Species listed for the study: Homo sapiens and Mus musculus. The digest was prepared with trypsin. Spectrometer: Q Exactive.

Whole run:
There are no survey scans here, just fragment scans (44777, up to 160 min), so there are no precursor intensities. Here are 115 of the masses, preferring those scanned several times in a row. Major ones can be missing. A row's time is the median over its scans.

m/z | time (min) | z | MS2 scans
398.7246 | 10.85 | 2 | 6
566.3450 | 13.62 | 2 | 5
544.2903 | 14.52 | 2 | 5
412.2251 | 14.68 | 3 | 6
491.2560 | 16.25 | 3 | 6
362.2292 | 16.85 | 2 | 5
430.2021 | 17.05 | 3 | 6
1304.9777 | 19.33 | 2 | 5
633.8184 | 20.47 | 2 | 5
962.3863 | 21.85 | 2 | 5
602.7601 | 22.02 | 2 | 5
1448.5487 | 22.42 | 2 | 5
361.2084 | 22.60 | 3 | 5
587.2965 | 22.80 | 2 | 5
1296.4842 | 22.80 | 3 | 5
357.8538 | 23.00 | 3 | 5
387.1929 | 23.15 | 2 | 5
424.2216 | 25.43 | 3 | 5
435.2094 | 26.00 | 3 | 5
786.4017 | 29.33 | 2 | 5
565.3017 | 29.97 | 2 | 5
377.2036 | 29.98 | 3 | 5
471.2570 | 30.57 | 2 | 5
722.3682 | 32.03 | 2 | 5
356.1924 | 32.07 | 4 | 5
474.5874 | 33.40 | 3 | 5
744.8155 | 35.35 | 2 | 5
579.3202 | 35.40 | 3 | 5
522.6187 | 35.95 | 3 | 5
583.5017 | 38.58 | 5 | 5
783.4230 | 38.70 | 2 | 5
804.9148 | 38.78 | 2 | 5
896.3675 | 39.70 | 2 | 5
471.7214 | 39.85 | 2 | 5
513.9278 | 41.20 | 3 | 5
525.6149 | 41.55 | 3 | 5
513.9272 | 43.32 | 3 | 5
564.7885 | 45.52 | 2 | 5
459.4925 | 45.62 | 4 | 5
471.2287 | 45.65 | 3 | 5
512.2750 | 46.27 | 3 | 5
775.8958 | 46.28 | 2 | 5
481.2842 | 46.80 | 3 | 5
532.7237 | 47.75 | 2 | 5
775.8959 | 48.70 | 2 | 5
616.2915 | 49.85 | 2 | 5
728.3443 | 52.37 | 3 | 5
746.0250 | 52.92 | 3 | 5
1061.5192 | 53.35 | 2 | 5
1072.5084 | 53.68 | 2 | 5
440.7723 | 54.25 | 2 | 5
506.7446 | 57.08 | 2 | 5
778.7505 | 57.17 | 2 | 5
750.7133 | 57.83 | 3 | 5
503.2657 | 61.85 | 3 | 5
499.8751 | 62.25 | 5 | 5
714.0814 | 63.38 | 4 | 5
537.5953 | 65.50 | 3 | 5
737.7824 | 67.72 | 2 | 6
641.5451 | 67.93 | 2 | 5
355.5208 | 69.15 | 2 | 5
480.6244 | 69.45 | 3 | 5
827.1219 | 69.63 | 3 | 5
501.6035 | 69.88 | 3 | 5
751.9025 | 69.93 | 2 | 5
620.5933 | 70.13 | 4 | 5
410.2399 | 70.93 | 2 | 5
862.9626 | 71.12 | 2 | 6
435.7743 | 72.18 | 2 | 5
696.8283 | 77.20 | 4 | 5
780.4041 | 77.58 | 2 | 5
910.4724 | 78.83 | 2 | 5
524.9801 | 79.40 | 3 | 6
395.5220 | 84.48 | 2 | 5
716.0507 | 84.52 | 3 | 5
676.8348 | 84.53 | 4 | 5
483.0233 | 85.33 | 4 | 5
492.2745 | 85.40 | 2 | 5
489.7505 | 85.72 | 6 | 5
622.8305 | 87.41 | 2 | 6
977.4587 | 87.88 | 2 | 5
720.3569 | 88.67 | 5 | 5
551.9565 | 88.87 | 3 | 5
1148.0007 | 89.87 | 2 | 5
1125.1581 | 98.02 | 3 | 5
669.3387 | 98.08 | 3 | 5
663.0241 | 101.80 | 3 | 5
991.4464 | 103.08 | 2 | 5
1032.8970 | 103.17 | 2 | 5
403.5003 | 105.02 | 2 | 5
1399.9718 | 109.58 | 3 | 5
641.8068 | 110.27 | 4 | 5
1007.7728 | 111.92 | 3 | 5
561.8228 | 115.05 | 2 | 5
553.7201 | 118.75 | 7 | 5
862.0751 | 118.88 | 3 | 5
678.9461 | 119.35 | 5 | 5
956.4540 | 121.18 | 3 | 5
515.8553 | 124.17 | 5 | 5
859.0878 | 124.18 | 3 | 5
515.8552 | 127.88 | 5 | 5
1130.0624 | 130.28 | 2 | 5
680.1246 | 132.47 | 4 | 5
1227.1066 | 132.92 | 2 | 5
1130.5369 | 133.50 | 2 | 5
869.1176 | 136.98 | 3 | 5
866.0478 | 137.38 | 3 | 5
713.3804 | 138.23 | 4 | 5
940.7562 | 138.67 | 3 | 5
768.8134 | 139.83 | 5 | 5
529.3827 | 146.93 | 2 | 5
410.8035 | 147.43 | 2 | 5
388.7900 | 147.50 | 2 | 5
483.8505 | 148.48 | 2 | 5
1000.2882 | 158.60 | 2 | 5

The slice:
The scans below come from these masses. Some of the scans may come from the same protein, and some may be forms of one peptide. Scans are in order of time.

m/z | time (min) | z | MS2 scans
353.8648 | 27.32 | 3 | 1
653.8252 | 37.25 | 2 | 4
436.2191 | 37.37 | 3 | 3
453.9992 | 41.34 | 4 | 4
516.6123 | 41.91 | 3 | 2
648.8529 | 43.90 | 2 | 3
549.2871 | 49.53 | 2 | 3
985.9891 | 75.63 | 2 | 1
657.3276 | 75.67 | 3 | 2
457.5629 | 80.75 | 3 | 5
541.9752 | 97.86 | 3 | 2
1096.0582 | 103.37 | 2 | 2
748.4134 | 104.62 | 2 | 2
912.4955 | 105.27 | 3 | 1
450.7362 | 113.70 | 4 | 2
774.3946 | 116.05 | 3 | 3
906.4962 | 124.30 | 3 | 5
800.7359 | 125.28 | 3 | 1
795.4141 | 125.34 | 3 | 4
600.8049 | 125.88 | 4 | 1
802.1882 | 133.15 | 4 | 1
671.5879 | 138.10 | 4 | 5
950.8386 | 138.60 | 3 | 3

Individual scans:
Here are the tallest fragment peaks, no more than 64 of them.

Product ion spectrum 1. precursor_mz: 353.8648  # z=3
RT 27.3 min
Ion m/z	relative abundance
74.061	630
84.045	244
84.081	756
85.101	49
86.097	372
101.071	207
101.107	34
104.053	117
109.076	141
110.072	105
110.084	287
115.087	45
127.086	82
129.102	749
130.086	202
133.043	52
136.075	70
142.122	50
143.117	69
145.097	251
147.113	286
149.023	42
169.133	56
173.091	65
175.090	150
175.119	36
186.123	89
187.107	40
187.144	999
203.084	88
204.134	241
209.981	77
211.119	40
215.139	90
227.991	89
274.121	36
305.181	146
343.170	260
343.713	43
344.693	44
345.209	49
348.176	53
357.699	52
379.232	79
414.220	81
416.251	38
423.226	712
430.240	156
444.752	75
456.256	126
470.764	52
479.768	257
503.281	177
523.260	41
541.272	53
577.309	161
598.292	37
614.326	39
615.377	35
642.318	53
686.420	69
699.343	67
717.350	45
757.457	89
Proposed sequence: TLARDPTTGK
Reliability: 0.99
Fragment matches: 74.061 y1++, 84.081 imm(K-NH3), 86.097 imm(L/I), 101.107 imm(K), 129.102 y1-H2O, 130.086 y1-NH3, 147.113 y1, 186.123 y2-H2O, 187.107 y2-NH3, 187.144 a2, 204.134 y2, 215.139 b2, 305.181 y3, 343.170 ARD internal, 414.220 y8-H2O++, 423.226 y8++, 456.256 LARD internal, 470.764 y9-H2O++, 479.768 y9++, 503.281 y5

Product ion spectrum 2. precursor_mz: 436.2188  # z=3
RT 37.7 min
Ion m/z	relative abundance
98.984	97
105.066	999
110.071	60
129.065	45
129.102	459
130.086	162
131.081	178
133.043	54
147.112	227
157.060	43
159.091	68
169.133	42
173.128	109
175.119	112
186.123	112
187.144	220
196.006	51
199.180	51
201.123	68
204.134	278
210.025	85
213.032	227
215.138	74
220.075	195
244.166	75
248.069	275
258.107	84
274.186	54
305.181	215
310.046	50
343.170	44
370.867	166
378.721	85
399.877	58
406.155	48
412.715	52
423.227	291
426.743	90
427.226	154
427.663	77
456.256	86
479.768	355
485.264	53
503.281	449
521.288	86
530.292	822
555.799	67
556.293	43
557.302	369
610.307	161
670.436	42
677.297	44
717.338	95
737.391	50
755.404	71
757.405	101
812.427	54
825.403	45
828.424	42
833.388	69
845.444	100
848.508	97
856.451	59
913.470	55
Against scan 1, the neutral mass is about 247.06 Da heavier. Shared peaks include that scan's y1, y2, y3, y5, y8++ and y9++.
Proposed sequence: SC(+57.02)TLARDPTTGK
Reliability: 0.99
Fragment matches: 129.102 y1-H2O, 130.086 y1-NH3, 133.043 imm(C(cam)), 147.112 y1, 186.123 y2-H2O, 187.144 TL-CO internal, 204.134 y2, 215.138 TL internal, 220.075 a2, 248.069 b2, 305.181 y3, 343.170 ARD internal, 423.227 y8++, 456.256 LARD internal, 479.768 y9++, 503.281 y5, 521.288 y10-H2O++, 530.292 y10++, 610.307 y11++, 828.424 y8-NH3, 845.444 y8

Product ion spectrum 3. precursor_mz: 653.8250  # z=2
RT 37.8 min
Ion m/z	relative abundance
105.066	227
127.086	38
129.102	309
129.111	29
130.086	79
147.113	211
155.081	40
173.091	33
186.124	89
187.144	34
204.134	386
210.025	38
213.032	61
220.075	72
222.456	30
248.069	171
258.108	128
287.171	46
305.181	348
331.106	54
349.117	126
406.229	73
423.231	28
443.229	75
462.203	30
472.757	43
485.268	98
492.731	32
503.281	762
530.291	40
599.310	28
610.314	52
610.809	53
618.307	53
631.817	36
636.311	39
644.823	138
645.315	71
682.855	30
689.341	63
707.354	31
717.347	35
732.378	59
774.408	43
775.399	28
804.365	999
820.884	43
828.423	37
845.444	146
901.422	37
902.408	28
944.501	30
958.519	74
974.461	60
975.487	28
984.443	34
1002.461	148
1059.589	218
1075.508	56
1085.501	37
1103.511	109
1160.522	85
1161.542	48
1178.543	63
The same neutral mass as scan 2, at another charge and at about the same time. Recurring here: that scan's y1, y2, y3, y5, y8, y8++, y10++ and y11++.
Proposed sequence: SC(+57.02)TLARDPTTGK
Reliability: 0.99
Fragment matches: 129.102 y1-H2O, 130.086 y1-NH3, 147.113 y1, 186.124 y2-H2O, 204.134 y2, 220.075 a2, 248.069 b2, 287.171 y3-H2O, 305.181 y3, 331.106 b3-H2O, 349.117 b3, 406.229 y4, 423.231 y8++, 462.203 b4, 485.268 y5-H2O, 492.731 b9-H2O++, 503.281 y5, 530.291 y10++, 610.314 y11++, 618.307 y6, 644.823 p-H2O++, 645.315 p-NH3++, 689.341 b6, 774.408 y7, 804.365 b7, 828.423 y8-NH3, 845.444 y8, 901.422 b8, 958.519 y9, 984.443 b9-H2O, 1002.461 b9, 1059.589 y10, 1085.501 b10-H2O, 1103.511 b10, 1160.522 b11

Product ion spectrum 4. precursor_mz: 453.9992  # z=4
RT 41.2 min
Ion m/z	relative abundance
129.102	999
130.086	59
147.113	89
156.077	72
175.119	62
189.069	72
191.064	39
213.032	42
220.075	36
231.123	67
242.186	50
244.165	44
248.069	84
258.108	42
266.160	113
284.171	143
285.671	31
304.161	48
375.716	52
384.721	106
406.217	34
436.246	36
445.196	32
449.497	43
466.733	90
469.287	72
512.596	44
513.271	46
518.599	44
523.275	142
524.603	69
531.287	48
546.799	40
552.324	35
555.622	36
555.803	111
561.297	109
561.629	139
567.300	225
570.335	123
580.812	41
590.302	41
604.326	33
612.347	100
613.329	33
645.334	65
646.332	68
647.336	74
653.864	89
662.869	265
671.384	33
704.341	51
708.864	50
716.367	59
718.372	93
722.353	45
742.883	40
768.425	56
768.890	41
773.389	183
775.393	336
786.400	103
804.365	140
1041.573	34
Proposed sequence: IKSC(+57.02)TLARDPTTGKHK
Reliability: 0.99
Fragment matches: 129.102 y1-H2O, 130.086 y1-NH3, 147.113 y1, 242.186 b2, 266.160 y2-H2O, 284.171 y2, 285.671 y5++, 375.716 y7-H2O++, 384.721 y7++, 449.497 p-H2O++++, 469.287 y4, 523.275 b9++, 524.603 y14+++, 546.799 y10-H2O++, 552.324 y5-H2O, 555.803 y10++, 567.300 y15+++, 570.335 y5, 612.347 y11++, 653.864 y12-H2O++, 662.869 y12++, 671.384 y6, 742.883 y13++, 786.400 y14++

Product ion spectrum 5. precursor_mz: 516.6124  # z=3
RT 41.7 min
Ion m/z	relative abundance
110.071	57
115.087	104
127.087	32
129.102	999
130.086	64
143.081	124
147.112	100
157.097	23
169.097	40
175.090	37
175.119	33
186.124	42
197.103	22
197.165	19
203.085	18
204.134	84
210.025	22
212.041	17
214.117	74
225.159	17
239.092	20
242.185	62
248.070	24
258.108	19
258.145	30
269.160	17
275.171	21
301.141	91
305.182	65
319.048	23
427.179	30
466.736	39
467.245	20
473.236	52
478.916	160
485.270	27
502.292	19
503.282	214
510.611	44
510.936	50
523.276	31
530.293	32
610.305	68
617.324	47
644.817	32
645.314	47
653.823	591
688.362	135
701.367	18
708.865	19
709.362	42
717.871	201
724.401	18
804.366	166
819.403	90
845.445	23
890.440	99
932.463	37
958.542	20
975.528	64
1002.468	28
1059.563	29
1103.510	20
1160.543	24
Against scan 3, the neutral mass is about 241.18 Da heavier. Shared peaks include that scan's y1, y2, y3, y5, y8, y10++ and y11++.
Proposed sequence: IKSC(+57.02)TLARDPTTGK
Reliability: 0.99
Fragment matches: 129.102 y1-H2O, 130.086 y1-NH3, 147.112 y1, 186.124 y2-H2O, 204.134 y2, 225.159 b2-NH3, 242.185 b2, 248.070 SC(+57.02) internal, 301.141 y6-NH3++, 305.182 y3, 478.916 y13+++, 485.270 y5-H2O, 503.282 y5, 510.611 p-H2O+++, 510.936 p-NH3+++, 523.276 b9++, 530.293 y10++, 610.305 y11++, 644.817 y12-H2O++, 645.314 y12-NH3++, 653.823 y12++, 701.367 b13++, 708.865 y13-H2O++, 709.362 y13-NH3++, 717.871 y13++, 845.445 y8

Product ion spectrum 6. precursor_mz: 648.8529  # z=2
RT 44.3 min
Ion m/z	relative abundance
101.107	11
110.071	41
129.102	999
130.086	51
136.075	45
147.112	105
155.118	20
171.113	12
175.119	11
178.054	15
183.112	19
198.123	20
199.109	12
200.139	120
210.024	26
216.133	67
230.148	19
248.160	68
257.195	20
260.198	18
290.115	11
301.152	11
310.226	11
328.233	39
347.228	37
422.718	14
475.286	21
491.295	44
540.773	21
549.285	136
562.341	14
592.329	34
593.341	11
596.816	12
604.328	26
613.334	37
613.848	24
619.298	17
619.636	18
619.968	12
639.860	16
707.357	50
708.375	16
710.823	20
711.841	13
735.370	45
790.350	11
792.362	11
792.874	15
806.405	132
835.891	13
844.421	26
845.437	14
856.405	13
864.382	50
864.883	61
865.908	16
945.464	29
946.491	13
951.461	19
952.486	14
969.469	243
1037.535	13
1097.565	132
Proposed sequence: AKKYAMEQSIK
Reliability: 0.99
Fragment matches: 101.107 imm(K), 129.102 y1-H2O, 130.086 y1-NH3, 136.075 imm(Y), 147.112 y1, 183.112 b2-NH3, 200.139 b2, 257.195 KK internal, 260.198 y2, 310.226 b3-H2O, 328.233 b3, 347.228 y3, 475.286 y4, 491.295 b4, 540.773 y9-NH3++, 549.285 y9++, 604.328 y5, 613.334 y10++, 735.370 y6, 806.405 y7, 951.461 y8-H2O, 969.469 y8, 1097.565 y9

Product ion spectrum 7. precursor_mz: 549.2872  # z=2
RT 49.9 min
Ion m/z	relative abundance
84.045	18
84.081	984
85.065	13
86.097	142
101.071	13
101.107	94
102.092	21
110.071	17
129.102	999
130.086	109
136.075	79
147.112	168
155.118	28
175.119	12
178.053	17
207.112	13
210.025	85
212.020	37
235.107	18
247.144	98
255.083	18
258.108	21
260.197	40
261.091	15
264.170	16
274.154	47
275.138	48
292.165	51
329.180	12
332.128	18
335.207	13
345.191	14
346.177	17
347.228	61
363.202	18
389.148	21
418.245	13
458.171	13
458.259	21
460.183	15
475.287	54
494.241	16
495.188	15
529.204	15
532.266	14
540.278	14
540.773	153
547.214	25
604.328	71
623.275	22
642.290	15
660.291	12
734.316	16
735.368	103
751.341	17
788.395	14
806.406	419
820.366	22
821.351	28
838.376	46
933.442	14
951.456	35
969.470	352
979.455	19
Compared with scan 6, the neutral mass is about 199.13 Da lighter. The peaks in common include scan 6's y1, y2, y3, y4, y5, y6, y7 and y8. Moved by the same mass: scan 6's b4 to 292.165 (b2 here).
Proposed sequence: KYAMEQSIK
Reliability: 0.99
Fragment matches: 84.045 imm(E-H2O), 84.081 imm(K-NH3), 86.097 imm(L/I), 101.071 imm(Q), 101.107 a1, 129.102 y1-H2O, 130.086 y1-NH3, 136.075 imm(Y), 147.112 y1, 207.112 YA-CO internal, 235.107 YA internal, 258.108 EQ internal, 260.197 y2, 261.091 ME internal, 264.170 a2, 274.154 b2-H2O, 275.138 b2-NH3, 292.165 b2, 329.180 QSI internal, 332.128 AME internal, 335.207 a3, 345.191 b3-H2O, 346.177 b3-NH3, 347.228 y3, 363.202 b3, 389.148 MEQ internal, 458.259 y4-NH3, 460.183 AMEQ internal, 475.287 y4, 494.241 b4, 495.188 YAME internal, 540.278 p-H2O++, 540.773 p-NH3++, 604.328 y5, 734.316 b6-NH3, 735.368 y6, 751.341 b6, 788.395 y7-H2O, 806.406 y7, 820.366 b7-H2O, 821.351 b7-NH3, 838.376 b7, 933.442 b8-H2O, 951.456 b8, 969.470 y8

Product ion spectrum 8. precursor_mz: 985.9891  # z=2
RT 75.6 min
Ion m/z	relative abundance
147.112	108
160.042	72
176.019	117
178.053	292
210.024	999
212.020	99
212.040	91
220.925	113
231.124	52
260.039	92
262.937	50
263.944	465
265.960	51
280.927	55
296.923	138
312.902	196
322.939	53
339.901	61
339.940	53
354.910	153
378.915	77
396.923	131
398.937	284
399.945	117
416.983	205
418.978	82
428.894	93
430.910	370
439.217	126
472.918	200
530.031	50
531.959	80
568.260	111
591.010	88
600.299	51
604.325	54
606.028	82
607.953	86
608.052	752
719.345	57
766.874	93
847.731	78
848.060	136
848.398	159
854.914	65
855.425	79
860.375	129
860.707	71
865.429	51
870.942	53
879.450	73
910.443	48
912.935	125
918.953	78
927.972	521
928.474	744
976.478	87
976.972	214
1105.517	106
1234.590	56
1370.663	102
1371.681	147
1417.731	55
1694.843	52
Proposed sequence: DPTTGKHKGYGFIEYEK via the M+1 peak
Reliability: 0.99
Fragment matches: 147.112 y1, 439.217 y3, 568.260 y4, 600.299 b6, 719.345 b7-H2O, 870.942 y15-NH3++, 879.450 y15++, 927.972 y16++, 928.474 y16++ isotope, 976.478 p-H2O++, 976.972 p-NH3++, 1105.517 y9, 1370.663 y11

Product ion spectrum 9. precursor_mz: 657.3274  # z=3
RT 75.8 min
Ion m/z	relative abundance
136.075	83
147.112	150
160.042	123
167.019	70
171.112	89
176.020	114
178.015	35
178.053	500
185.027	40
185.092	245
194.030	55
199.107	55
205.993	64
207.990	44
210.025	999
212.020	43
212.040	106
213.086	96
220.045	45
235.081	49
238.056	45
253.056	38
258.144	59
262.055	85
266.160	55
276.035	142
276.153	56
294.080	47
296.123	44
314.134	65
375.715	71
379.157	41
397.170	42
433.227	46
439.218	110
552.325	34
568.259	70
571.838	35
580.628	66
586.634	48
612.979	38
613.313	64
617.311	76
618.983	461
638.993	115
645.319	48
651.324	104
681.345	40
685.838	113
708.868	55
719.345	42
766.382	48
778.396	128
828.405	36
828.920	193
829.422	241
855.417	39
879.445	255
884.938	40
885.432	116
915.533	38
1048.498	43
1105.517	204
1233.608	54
Proposed sequence: DPTTGKHKGYGFIEYEK
Reliability: 0.99
Fragment matches: 136.075 imm(Y), 147.112 y1, 185.092 a2, 213.086 b2, 258.144 y2-H2O, 276.153 y2, 296.123 b3-H2O, 314.134 b3, 397.170 b4-H2O, 433.227 b8++, 439.218 y3, 568.259 y4, 586.634 y15+++, 617.311 y10++, 618.983 y16+++, 645.319 b12++, 651.324 p-H2O+++, 681.345 y5, 685.838 y11++, 719.345 b7-H2O, 766.382 b14++, 778.396 y13++, 828.405 y6, 828.920 y14++, 829.422 y14++ isotope, 879.445 y15++, 885.432 y7, 1048.498 y8, 1105.517 y9, 1233.608 y10

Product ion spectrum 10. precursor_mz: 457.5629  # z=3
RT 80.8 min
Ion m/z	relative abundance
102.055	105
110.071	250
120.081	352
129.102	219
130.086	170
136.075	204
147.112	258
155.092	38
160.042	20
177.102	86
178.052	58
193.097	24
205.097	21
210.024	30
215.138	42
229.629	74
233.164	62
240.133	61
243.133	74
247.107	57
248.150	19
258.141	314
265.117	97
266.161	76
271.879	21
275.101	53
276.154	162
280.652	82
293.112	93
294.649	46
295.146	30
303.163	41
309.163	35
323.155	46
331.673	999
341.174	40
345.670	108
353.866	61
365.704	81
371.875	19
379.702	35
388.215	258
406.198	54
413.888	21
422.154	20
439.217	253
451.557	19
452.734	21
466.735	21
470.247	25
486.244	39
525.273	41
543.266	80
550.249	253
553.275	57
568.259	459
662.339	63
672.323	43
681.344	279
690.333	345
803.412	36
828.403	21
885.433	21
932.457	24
Relative to scan 9, the neutral mass is about 599.29 Da lighter. Recurring here: scan 9's y1, y2, y3, y4, y5, y6 and y7. Moved by the same mass, divided by the ion's charge: scan 9's b12++ to 345.670 (b6++ here), b14++ to 466.735 (b8++ here).
Proposed sequence: HKGYGFIEYEK
Reliability: 0.99
Fragment matches: 102.055 imm(E), 110.071 imm(H), 120.081 imm(F), 129.102 y1-H2O, 130.086 y1-NH3, 136.075 imm(Y), 147.112 y1, 177.102 GF-CO internal, 205.097 GF internal, 215.138 IE-CO internal, 243.133 IE internal, 248.150 b2-H2O, 258.141 y2-H2O, 265.117 EY-CO internal, 266.161 b2, 275.101 EY-H2O internal, 276.154 y2, 293.112 EY internal, 341.174 y5++, 345.670 b6++, 406.198 y6-NH3++, 422.154 EYE internal, 439.217 y3, 451.557 p-H2O+++, 466.735 b8++, 486.244 b4, 543.266 b5, 550.249 y4-H2O, 568.259 y4, 662.339 a6, 672.323 b6-H2O, 681.344 y5, 690.333 b6, 803.412 b7, 828.403 y6, 885.433 y7, 932.457 b8

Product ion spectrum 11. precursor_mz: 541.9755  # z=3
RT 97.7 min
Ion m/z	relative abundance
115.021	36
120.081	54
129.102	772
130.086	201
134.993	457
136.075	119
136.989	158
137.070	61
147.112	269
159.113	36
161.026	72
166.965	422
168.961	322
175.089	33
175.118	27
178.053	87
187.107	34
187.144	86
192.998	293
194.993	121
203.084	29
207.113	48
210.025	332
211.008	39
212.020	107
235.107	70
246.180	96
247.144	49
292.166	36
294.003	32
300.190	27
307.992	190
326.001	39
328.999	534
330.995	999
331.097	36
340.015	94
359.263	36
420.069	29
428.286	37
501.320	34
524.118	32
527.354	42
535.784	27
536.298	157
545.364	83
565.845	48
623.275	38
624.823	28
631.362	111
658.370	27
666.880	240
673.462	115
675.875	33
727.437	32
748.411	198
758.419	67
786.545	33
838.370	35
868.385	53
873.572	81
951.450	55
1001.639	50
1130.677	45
Compared with scan 7, this peptide measures about 526.34 Da heavier. Recurring here: scan 7's b2, b7, b8 and y1. Shifted by that mass: scan 7's y2 to 786.545 (y7 here), y3 to 873.572 (y8 here), y4 to 1001.639 (y9 here), y5 to 1130.677 (y10 here).
Proposed sequence: KYAMEQSIKSVLVK
Reliability: 0.99
Fragment matches: 129.102 y1-H2O, 130.086 y1-NH3, 136.075 imm(Y), 147.112 y1, 246.180 y2, 292.166 b2, 300.190 SVL internal, 359.263 y3, 428.286 y8-H2O++, 501.320 y9++, 527.354 y5-H2O, 536.298 p-NH3+++, 545.364 y5, 565.845 y10++, 623.275 b5, 624.823 b11-NH3++, 631.362 y11++, 658.370 y12-NH3++, 666.880 y12++, 673.462 y6, 748.411 y13++, 786.545 y7, 838.370 b7, 873.572 y8, 951.450 b8, 1001.639 y9, 1130.677 y10

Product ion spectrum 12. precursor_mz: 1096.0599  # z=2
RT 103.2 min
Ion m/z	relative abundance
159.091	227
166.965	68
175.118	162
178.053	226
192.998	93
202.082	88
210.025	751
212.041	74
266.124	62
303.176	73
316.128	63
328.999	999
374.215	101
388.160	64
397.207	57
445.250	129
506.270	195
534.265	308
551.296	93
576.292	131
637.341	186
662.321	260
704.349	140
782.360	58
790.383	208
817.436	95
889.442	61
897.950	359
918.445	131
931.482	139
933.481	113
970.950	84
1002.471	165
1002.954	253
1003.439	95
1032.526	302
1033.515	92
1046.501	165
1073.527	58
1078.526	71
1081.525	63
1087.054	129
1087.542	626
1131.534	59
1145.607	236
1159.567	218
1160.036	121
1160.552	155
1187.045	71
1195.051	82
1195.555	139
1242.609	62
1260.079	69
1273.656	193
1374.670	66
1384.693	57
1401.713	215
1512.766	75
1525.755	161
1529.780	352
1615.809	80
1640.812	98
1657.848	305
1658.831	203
Proposed sequence: (-17.03)-QTIAHQQQQLTNLQMAAQR
Reliability: 0.99
Fragment matches: 175.118 y1, 266.124 HQ internal, 303.176 y2, 374.215 y3, 397.207 b4, 445.250 y4, 506.270 a5, 534.265 b5, 576.292 y5, 637.341 y11++, 662.321 b6, 704.349 y6, 790.383 b7, 817.436 y7, 889.442 y15-NH3++, 897.950 y15++, 918.445 b8, 931.482 y8, 933.481 y16++, 1032.526 y9, 1046.501 b9, 1087.054 p-H2O++, 1087.542 p-NH3++, 1145.607 y10, 1159.567 b10, 1242.609 b11-H2O, 1273.656 y11, 1374.670 b12, 1384.693 y12-NH3, 1401.713 y12, 1512.766 y13-NH3, 1529.780 y13, 1615.809 b14, 1640.812 y14-NH3, 1657.848 y14

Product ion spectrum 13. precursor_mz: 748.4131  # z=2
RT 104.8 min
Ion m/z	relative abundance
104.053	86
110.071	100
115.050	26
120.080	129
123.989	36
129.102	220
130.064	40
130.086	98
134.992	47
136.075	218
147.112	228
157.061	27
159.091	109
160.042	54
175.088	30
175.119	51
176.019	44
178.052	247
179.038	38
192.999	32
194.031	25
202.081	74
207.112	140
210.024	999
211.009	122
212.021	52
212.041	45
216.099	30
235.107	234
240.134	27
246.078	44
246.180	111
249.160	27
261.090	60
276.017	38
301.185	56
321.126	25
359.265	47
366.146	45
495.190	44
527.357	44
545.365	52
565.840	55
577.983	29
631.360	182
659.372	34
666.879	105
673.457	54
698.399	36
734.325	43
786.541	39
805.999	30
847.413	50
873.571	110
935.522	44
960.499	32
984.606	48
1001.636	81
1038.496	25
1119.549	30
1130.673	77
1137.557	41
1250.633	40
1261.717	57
Compared with scan 11, the neutral mass is about 128.09 Da lighter. Shared peaks include that scan's y6, y7, y8, y9, y10, y10++, y11++ and y12++. Moved by the same mass: that scan's b5 to 495.190 (b4 here).
Proposed sequence: YAMEQSIKSVLVK
Reliability: 0.99
Fragment matches: 104.053 imm(M), 129.102 y1-H2O, 130.086 y1-NH3, 136.075 imm(Y), 147.112 y1, 207.112 a2, 235.107 b2, 246.180 y2, 261.090 ME internal, 359.265 y3, 366.146 b3, 495.190 b4, 527.357 y5-H2O, 545.365 y5, 565.840 y10++, 631.360 y11++, 666.879 y12++, 673.457 y6, 786.541 y7, 873.571 y8, 984.606 y9-NH3, 1001.636 y9, 1038.496 b9, 1119.549 b10-H2O, 1130.673 y10, 1137.557 b10, 1250.633 b11, 1261.717 y11

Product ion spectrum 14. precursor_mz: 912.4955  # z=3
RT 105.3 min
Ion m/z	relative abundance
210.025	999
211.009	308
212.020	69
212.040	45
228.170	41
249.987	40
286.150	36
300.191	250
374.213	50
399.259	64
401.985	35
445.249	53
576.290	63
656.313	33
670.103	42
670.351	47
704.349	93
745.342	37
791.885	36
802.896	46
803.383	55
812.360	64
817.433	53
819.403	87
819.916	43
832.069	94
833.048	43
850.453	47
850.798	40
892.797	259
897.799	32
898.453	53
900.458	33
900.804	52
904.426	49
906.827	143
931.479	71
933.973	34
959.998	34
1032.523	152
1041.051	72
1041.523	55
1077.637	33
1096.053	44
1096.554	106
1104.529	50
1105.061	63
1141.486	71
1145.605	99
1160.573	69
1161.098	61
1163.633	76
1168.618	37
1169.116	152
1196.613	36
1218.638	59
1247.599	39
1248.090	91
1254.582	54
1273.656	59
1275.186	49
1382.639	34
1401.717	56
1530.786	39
Relative to scan 12, this peptide measures about 544.36 Da heavier. Shared peaks include scan 12's y5, y6, y7, y8, y9, y10, y11 and y12.
Proposed sequence: SVLVKQTIAHQQ(+0.98)QQLTNLQMAAQR
Reliability: 0.55
Close rivals: SVLVKQTIAHQ(+0.98)QQQLTNLQMAAQR (0.30); SVLVKQTIAHQQQ(+0.98)QLTNLQMAAQR (0.10)
The peaks do not settle the modification site.
Fragment matches (first sequence): 286.150 y2-NH3, 300.191 b3, 374.213 y3, 399.259 b4, 445.249 y4, 576.290 y5, 704.349 y6, 817.433 y7, 850.453 y22+++, 898.453 y15++, 906.827 p-NH3+++, 931.479 y8, 933.973 y16++, 1032.523 y9, 1077.637 b10, 1096.053 y19-H2O++, 1096.554 y19-NH3++, 1105.061 y19++, 1145.605 y10, 1169.116 y20++, 1218.638 y21++, 1273.656 y11, 1275.186 y22++, 1401.717 y12, 1530.786 y13

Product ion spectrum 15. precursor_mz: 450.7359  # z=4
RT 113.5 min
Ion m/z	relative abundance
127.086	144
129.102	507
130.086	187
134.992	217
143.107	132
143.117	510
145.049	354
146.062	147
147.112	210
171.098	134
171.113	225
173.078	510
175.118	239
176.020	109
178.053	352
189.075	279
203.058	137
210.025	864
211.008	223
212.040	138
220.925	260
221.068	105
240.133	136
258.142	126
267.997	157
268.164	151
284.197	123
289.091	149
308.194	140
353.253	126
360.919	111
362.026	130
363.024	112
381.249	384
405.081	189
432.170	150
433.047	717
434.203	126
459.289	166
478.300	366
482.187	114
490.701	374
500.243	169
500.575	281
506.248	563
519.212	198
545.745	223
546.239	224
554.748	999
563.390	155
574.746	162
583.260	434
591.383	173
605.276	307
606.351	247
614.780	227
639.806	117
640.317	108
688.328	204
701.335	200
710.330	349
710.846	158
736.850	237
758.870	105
Proposed sequence: LGLPPLTPEQQEALQK and a calcium ion in place of two protons (+37.947 Da), position not fixed by the fragments
Reliability: 0.90
Fragment matches: 129.102 y1-H2O, 130.086 y1-NH3, 143.117 a2, 147.112 y1, 171.113 b2, 258.142 y2-NH3, 268.164 GLP internal, 284.197 b3, 308.194 LPP internal, 353.253 a4, 381.249 b4, 459.289 y4, 478.300 b5, 545.745 y9-H2O++, 546.239 y9-NH3++, 554.748 y9++, 563.390 a6, 591.383 b6, 605.276 y10++, 701.335 y12-H2O++, 710.330 y12++, 758.870 y13++

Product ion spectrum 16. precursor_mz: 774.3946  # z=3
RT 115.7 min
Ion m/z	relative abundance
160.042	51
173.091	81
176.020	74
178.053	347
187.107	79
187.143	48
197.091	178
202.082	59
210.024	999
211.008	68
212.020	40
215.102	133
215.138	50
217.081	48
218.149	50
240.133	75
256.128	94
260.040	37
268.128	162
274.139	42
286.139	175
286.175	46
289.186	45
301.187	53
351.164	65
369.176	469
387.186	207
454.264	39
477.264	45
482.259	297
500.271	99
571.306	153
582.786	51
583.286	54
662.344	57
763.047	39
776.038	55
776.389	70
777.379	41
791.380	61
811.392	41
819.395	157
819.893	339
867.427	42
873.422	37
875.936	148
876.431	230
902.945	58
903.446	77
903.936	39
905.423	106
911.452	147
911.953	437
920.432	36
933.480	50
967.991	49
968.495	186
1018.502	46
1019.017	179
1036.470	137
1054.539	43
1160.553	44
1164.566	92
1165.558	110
Proposed sequence: (+42.01)-ATATIALGTDSIKMENGQSTAAK
Reliability: 0.99
Fragment matches: 173.091 TA internal, 187.107 a2, 187.143 TI-CO internal, 197.091 b2-H2O, 215.102 b2, 215.138 TI internal, 217.081 TD internal, 218.149 y2, 256.128 TAT-H2O internal, 268.128 b3-H2O, 274.139 TAT internal, 286.139 b3, 286.175 ATI internal, 289.186 y3, 369.176 b4-H2O, 387.186 b4, 477.264 y5, 482.259 b5-H2O, 500.271 b5, 571.306 b6, 582.786 y11++, 583.286 y11++ isotope, 662.344 y7, 776.389 y8, 819.395 y16++, 867.427 y17-NH3++, 875.936 y17++, 876.431 y17++ isotope, 902.945 y18-NH3++, 903.446 y18-NH3++ isotope, 905.423 y9, 911.452 y18++, 967.991 y19++, 1036.470 y10, 1164.566 y11

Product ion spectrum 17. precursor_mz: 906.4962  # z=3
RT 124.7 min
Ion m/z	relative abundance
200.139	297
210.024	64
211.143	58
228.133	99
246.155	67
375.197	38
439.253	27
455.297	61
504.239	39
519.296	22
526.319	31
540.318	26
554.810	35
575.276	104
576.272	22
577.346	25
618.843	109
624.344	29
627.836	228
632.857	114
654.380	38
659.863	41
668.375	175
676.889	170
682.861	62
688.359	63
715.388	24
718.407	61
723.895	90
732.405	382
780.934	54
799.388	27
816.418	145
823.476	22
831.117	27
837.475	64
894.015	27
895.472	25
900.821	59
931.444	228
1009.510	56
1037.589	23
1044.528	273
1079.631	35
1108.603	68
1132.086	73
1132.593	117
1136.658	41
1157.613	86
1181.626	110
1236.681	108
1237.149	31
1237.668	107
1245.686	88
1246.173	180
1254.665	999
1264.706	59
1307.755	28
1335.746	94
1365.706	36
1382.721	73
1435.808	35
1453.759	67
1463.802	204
Proposed sequence: NIKVGRPSNIGQAQPIIDQLAEEAR
Reliability: 0.99
Fragment matches: 200.139 a2, 211.143 PI internal, 228.133 b2, 246.155 y2, 375.197 y3, 439.253 PIID internal, 455.297 b4, 504.239 y4, 540.318 b10++, 575.276 y5, 624.344 b12-NH3++, 627.836 y11++, 632.857 b12++, 659.863 b13-NH3++, 668.375 b13++, 682.861 y12-H2O++, 688.359 y6, 723.895 b14-NH3++, 732.405 b14++, 780.934 b15++, 799.388 y7-NH3, 816.418 y7, 837.475 b16++, 894.015 b17++, 900.821 p-NH3+++, 931.444 y8, 1044.528 y9, 1079.631 b10, 1132.086 y21++, 1132.593 y21++ isotope, 1136.658 b11, 1157.613 y10, 1181.626 y22++, 1237.149 y23-NH3++, 1254.665 y11, 1264.706 b12, 1307.755 a13, 1335.746 b13, 1365.706 y12-NH3, 1382.721 y12, 1435.808 a14, 1453.759 y13, 1463.802 b14

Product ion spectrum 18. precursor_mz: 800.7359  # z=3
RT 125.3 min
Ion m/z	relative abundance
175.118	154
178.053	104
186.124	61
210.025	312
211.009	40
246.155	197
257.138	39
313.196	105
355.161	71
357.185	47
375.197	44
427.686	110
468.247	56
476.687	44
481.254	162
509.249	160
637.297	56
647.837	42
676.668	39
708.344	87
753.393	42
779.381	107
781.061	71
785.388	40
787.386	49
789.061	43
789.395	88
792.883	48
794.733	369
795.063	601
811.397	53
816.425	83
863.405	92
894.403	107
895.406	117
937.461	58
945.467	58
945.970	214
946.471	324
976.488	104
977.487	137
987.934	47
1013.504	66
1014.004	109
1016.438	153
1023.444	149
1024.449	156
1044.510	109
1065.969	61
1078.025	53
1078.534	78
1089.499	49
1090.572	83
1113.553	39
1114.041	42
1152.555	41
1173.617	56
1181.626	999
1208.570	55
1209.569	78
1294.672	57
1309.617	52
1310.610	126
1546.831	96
Proposed sequence: unknown

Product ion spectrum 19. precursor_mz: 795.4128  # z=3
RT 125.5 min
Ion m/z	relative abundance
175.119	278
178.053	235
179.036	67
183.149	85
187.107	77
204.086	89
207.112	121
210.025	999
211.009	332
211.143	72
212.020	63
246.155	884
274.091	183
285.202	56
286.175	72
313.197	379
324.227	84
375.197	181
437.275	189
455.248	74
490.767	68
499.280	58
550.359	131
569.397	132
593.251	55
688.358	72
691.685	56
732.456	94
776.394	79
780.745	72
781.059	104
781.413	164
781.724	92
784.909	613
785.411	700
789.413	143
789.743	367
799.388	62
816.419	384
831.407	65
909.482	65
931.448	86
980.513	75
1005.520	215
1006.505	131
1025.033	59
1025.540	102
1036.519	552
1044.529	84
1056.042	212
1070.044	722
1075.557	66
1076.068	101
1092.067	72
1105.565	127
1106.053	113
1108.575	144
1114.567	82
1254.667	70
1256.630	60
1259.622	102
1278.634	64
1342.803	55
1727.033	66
Proposed sequence: not identified

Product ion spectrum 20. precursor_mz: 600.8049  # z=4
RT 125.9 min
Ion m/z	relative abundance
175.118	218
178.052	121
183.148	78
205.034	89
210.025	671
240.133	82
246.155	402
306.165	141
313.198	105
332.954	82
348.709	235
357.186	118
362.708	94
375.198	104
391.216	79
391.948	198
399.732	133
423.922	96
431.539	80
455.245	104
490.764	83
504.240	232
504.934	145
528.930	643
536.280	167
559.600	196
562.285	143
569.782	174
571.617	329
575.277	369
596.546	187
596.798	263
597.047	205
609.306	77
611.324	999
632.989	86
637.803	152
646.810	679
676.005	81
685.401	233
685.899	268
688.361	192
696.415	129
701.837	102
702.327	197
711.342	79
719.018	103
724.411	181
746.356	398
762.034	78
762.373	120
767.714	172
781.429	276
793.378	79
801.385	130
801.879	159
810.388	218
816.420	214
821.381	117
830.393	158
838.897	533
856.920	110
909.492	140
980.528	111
Against scan 17, the neutral mass is about 317.28 Da lighter. The peaks in common include scan 17's y2, y3, y4, y5, y6 and y7.
Proposed sequence: VGRPSNIGQAQPIIDQLAEEAR and a calcium ion in place of two protons (+37.947 Da), position not fixed by the fragments
Reliability: 0.90
Fragment matches: 175.118 y1, 246.155 y2, 306.165 b6++, 313.198 b3, 357.186 y3-H2O, 362.708 b7++, 375.198 y3, 391.216 b8++, 455.245 b9++, 490.764 b10++, 504.240 y4, 575.277 y5, 596.546 p-NH3++++, 596.798 p-NH3++++ isotope, 597.047 p-NH3++++ 2nd isotope, 611.324 b6, 637.803 y11-H2O++, 646.810 y11++, 688.361 y6, 696.415 a7, 701.837 y12-H2O++, 702.327 y12-NH3++, 724.411 b7, 746.356 y13++, 767.714 y21+++, 781.429 b8, 801.385 y14-H2O++, 801.879 y14-NH3++, 810.388 y14++, 816.420 y7, 838.897 y15++, 856.920 b16++, 909.492 b9, 980.528 b10

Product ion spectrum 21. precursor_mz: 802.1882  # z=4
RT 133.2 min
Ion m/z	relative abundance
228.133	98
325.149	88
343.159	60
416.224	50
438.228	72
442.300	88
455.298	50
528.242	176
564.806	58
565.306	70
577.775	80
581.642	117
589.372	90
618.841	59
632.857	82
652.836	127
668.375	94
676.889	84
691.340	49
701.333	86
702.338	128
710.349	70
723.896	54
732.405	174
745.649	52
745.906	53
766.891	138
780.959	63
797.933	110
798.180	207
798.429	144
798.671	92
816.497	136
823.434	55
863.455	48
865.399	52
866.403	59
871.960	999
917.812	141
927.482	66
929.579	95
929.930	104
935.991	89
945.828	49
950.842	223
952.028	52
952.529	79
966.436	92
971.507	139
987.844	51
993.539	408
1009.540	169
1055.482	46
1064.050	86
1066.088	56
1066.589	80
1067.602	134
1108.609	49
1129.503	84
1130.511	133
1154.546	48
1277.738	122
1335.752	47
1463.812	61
Against scan 17, the neutral mass is about 488.26 Da heavier. Recurring here: scan 17's b2, b4, b12++, b13, b13++, b14 and b14++. Shifted by that mass, divided by the ion's charge: scan 17's y3 to 863.455 (y7 here), y11++ to 871.960 (y15++ here).
Proposed sequence: NIKVGRPSNIGQAQPIIDQLAEEARAFNR
Reliability: 0.90
Fragment matches: 228.133 b2, 455.298 b4, 581.642 y15+++, 632.857 b12++, 652.836 y11++, 668.375 b13++, 710.349 y12++, 723.896 b14-NH3++, 732.405 b14++, 766.891 y13++, 797.933 p-NH3++++, 798.180 p-NH3++++ isotope, 798.429 p-NH3++++ 2nd isotope, 823.434 y14++, 863.455 y7, 871.960 y15++, 917.812 y25+++, 927.482 y16-NH3++, 935.991 y16++, 950.842 y26+++, 971.507 y17++, 993.539 y27+++, 1064.050 y19++, 1335.752 b13, 1463.812 b14

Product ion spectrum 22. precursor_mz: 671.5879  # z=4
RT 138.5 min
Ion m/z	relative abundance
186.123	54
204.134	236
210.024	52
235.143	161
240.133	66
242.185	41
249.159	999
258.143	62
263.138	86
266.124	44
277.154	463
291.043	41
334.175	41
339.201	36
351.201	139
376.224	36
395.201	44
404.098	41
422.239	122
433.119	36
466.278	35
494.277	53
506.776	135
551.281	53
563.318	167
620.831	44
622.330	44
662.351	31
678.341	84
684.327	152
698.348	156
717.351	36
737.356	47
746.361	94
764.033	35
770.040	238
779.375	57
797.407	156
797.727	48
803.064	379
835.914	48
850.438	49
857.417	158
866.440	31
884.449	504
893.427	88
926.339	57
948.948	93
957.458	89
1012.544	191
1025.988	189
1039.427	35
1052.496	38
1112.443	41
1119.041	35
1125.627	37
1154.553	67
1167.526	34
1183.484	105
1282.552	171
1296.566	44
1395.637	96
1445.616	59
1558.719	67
Proposed sequence: IYVASVHQDLSDDDIKSVFEAFGK
Reliability: 0.99
Fragment matches: 186.123 y2-H2O, 204.134 y2, 235.143 YV-CO internal, 240.133 VAS-H2O internal, 242.185 IK internal, 249.159 a2, 258.143 VAS internal, 263.138 YV internal, 266.124 HQ internal, 277.154 b2, 334.175 y3-NH3, 351.201 y3, 376.224 b3, 395.201 ASVH internal, 422.239 y4, 433.119 SDDD internal, 506.776 y9++, 551.281 y5, 563.318 y10++, 620.831 y11++, 678.341 y12++, 684.327 y18+++, 698.348 y6, 717.351 y19+++, 746.361 y20+++, 770.040 y21+++, 779.375 y14++, 803.064 y22+++, 835.914 y15++, 857.417 y23+++, 866.440 y8-H2O, 884.449 y8, 893.427 y16++, 948.948 y17-NH3++, 957.458 y17++, 1012.544 y9, 1025.988 y18++, 1119.041 y20++, 1125.627 y10, 1154.553 y21++

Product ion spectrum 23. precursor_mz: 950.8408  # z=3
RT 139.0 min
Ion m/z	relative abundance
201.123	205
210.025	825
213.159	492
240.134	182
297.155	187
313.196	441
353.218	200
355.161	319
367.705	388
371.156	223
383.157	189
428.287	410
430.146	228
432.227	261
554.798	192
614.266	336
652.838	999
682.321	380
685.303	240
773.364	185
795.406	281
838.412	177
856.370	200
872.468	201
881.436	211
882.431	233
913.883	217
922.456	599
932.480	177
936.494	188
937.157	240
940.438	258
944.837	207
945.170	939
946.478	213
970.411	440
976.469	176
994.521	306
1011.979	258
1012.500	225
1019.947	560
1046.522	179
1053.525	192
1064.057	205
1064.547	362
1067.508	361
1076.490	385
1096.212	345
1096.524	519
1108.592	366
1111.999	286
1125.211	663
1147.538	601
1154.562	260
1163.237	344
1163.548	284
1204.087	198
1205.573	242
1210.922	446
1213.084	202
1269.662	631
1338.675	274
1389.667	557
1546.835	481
Compared with scan 21, this peptide measures about 355.22 Da lighter. Shared peaks include scan 21's y11++ and y19++. Moved by the same mass, divided by the ion's charge: that scan's b14 to 1108.592 (b11 here), b14++ to 554.798 (b11++ here).
Proposed sequence: VGRPSNIGQAQPIIDQLAEEARAFNR
Reliability: 0.90
Fragment matches: 297.155 AQP internal, 313.196 b3, 367.705 y6++, 432.227 y7++, 554.798 b11++, 652.838 y11++, 944.837 p-H2O+++, 945.170 p-NH3+++, 994.521 b19++, 1046.522 y9-NH3, 1064.057 y19++, 1108.592 b11, 1269.662 y23++, 1338.675 b25++, 1546.835 b15

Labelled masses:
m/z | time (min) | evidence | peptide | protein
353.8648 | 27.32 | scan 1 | TLARDPTTGK | PUF60
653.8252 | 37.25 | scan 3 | SC(+57.02)TLARDPTTGK | PUF60
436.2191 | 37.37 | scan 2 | SC(+57.02)TLARDPTTGK | PUF60
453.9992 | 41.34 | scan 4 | IKSC(+57.02)TLARDPTTGKHK | PUF60
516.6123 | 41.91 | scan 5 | IKSC(+57.02)TLARDPTTGK | PUF60
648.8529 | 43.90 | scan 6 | AKKYAMEQSIK | PUF60
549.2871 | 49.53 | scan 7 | KYAMEQSIK | PUF60
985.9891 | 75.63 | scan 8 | DPTTGKHKGYGFIEYEK via the M+1 peak | PUF60
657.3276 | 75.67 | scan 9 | DPTTGKHKGYGFIEYEK | PUF60
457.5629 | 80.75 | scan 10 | HKGYGFIEYEK | PUF60
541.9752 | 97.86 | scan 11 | KYAMEQSIKSVLVK | PUF60
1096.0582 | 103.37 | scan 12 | (-17.03)-QTIAHQQQQLTNLQMAAQR | a variant or close relative of PUF60
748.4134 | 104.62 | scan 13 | YAMEQSIKSVLVK | PUF60
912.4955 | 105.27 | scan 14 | SVLVKQTIAHQQ(+0.98)QQLTNLQMAAQR (site uncertain) | a variant or close relative of PUF60
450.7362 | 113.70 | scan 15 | LGLPPLTPEQQEALQK and a calcium ion in place of two protons (+37.947 Da), position not fixed by the fragments | PUF60
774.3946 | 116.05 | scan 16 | (+42.01)-ATATIALGTDSIKMENGQSTAAK | a variant or close relative of PUF60
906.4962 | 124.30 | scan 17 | NIKVGRPSNIGQAQPIIDQLAEEAR | PUF60
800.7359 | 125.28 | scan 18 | unknown | -
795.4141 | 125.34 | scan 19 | unknown | -
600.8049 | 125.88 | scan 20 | VGRPSNIGQAQPIIDQLAEEAR plus a calcium ion in place of two protons (+37.947 Da), site not determined | PUF60
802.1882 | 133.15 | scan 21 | NIKVGRPSNIGQAQPIIDQLAEEARAFNR | PUF60
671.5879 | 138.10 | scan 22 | IYVASVHQDLSDDDIKSVFEAFGK | PUF60
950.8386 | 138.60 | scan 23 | VGRPSNIGQAQPIIDQLAEEARAFNR | PUF60

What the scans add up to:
- Scans 1, 2, 3, 4, 5, 6, 7, 8, 9, 10, 11, 12, 13, 14, 15, 16, 17, 20, 21, 22 and 23: 19 peptides of Poly(U)-binding-splicing factor PUF60 (PUF60, Q9UHX1, Homo sapiens) or of its close relatives.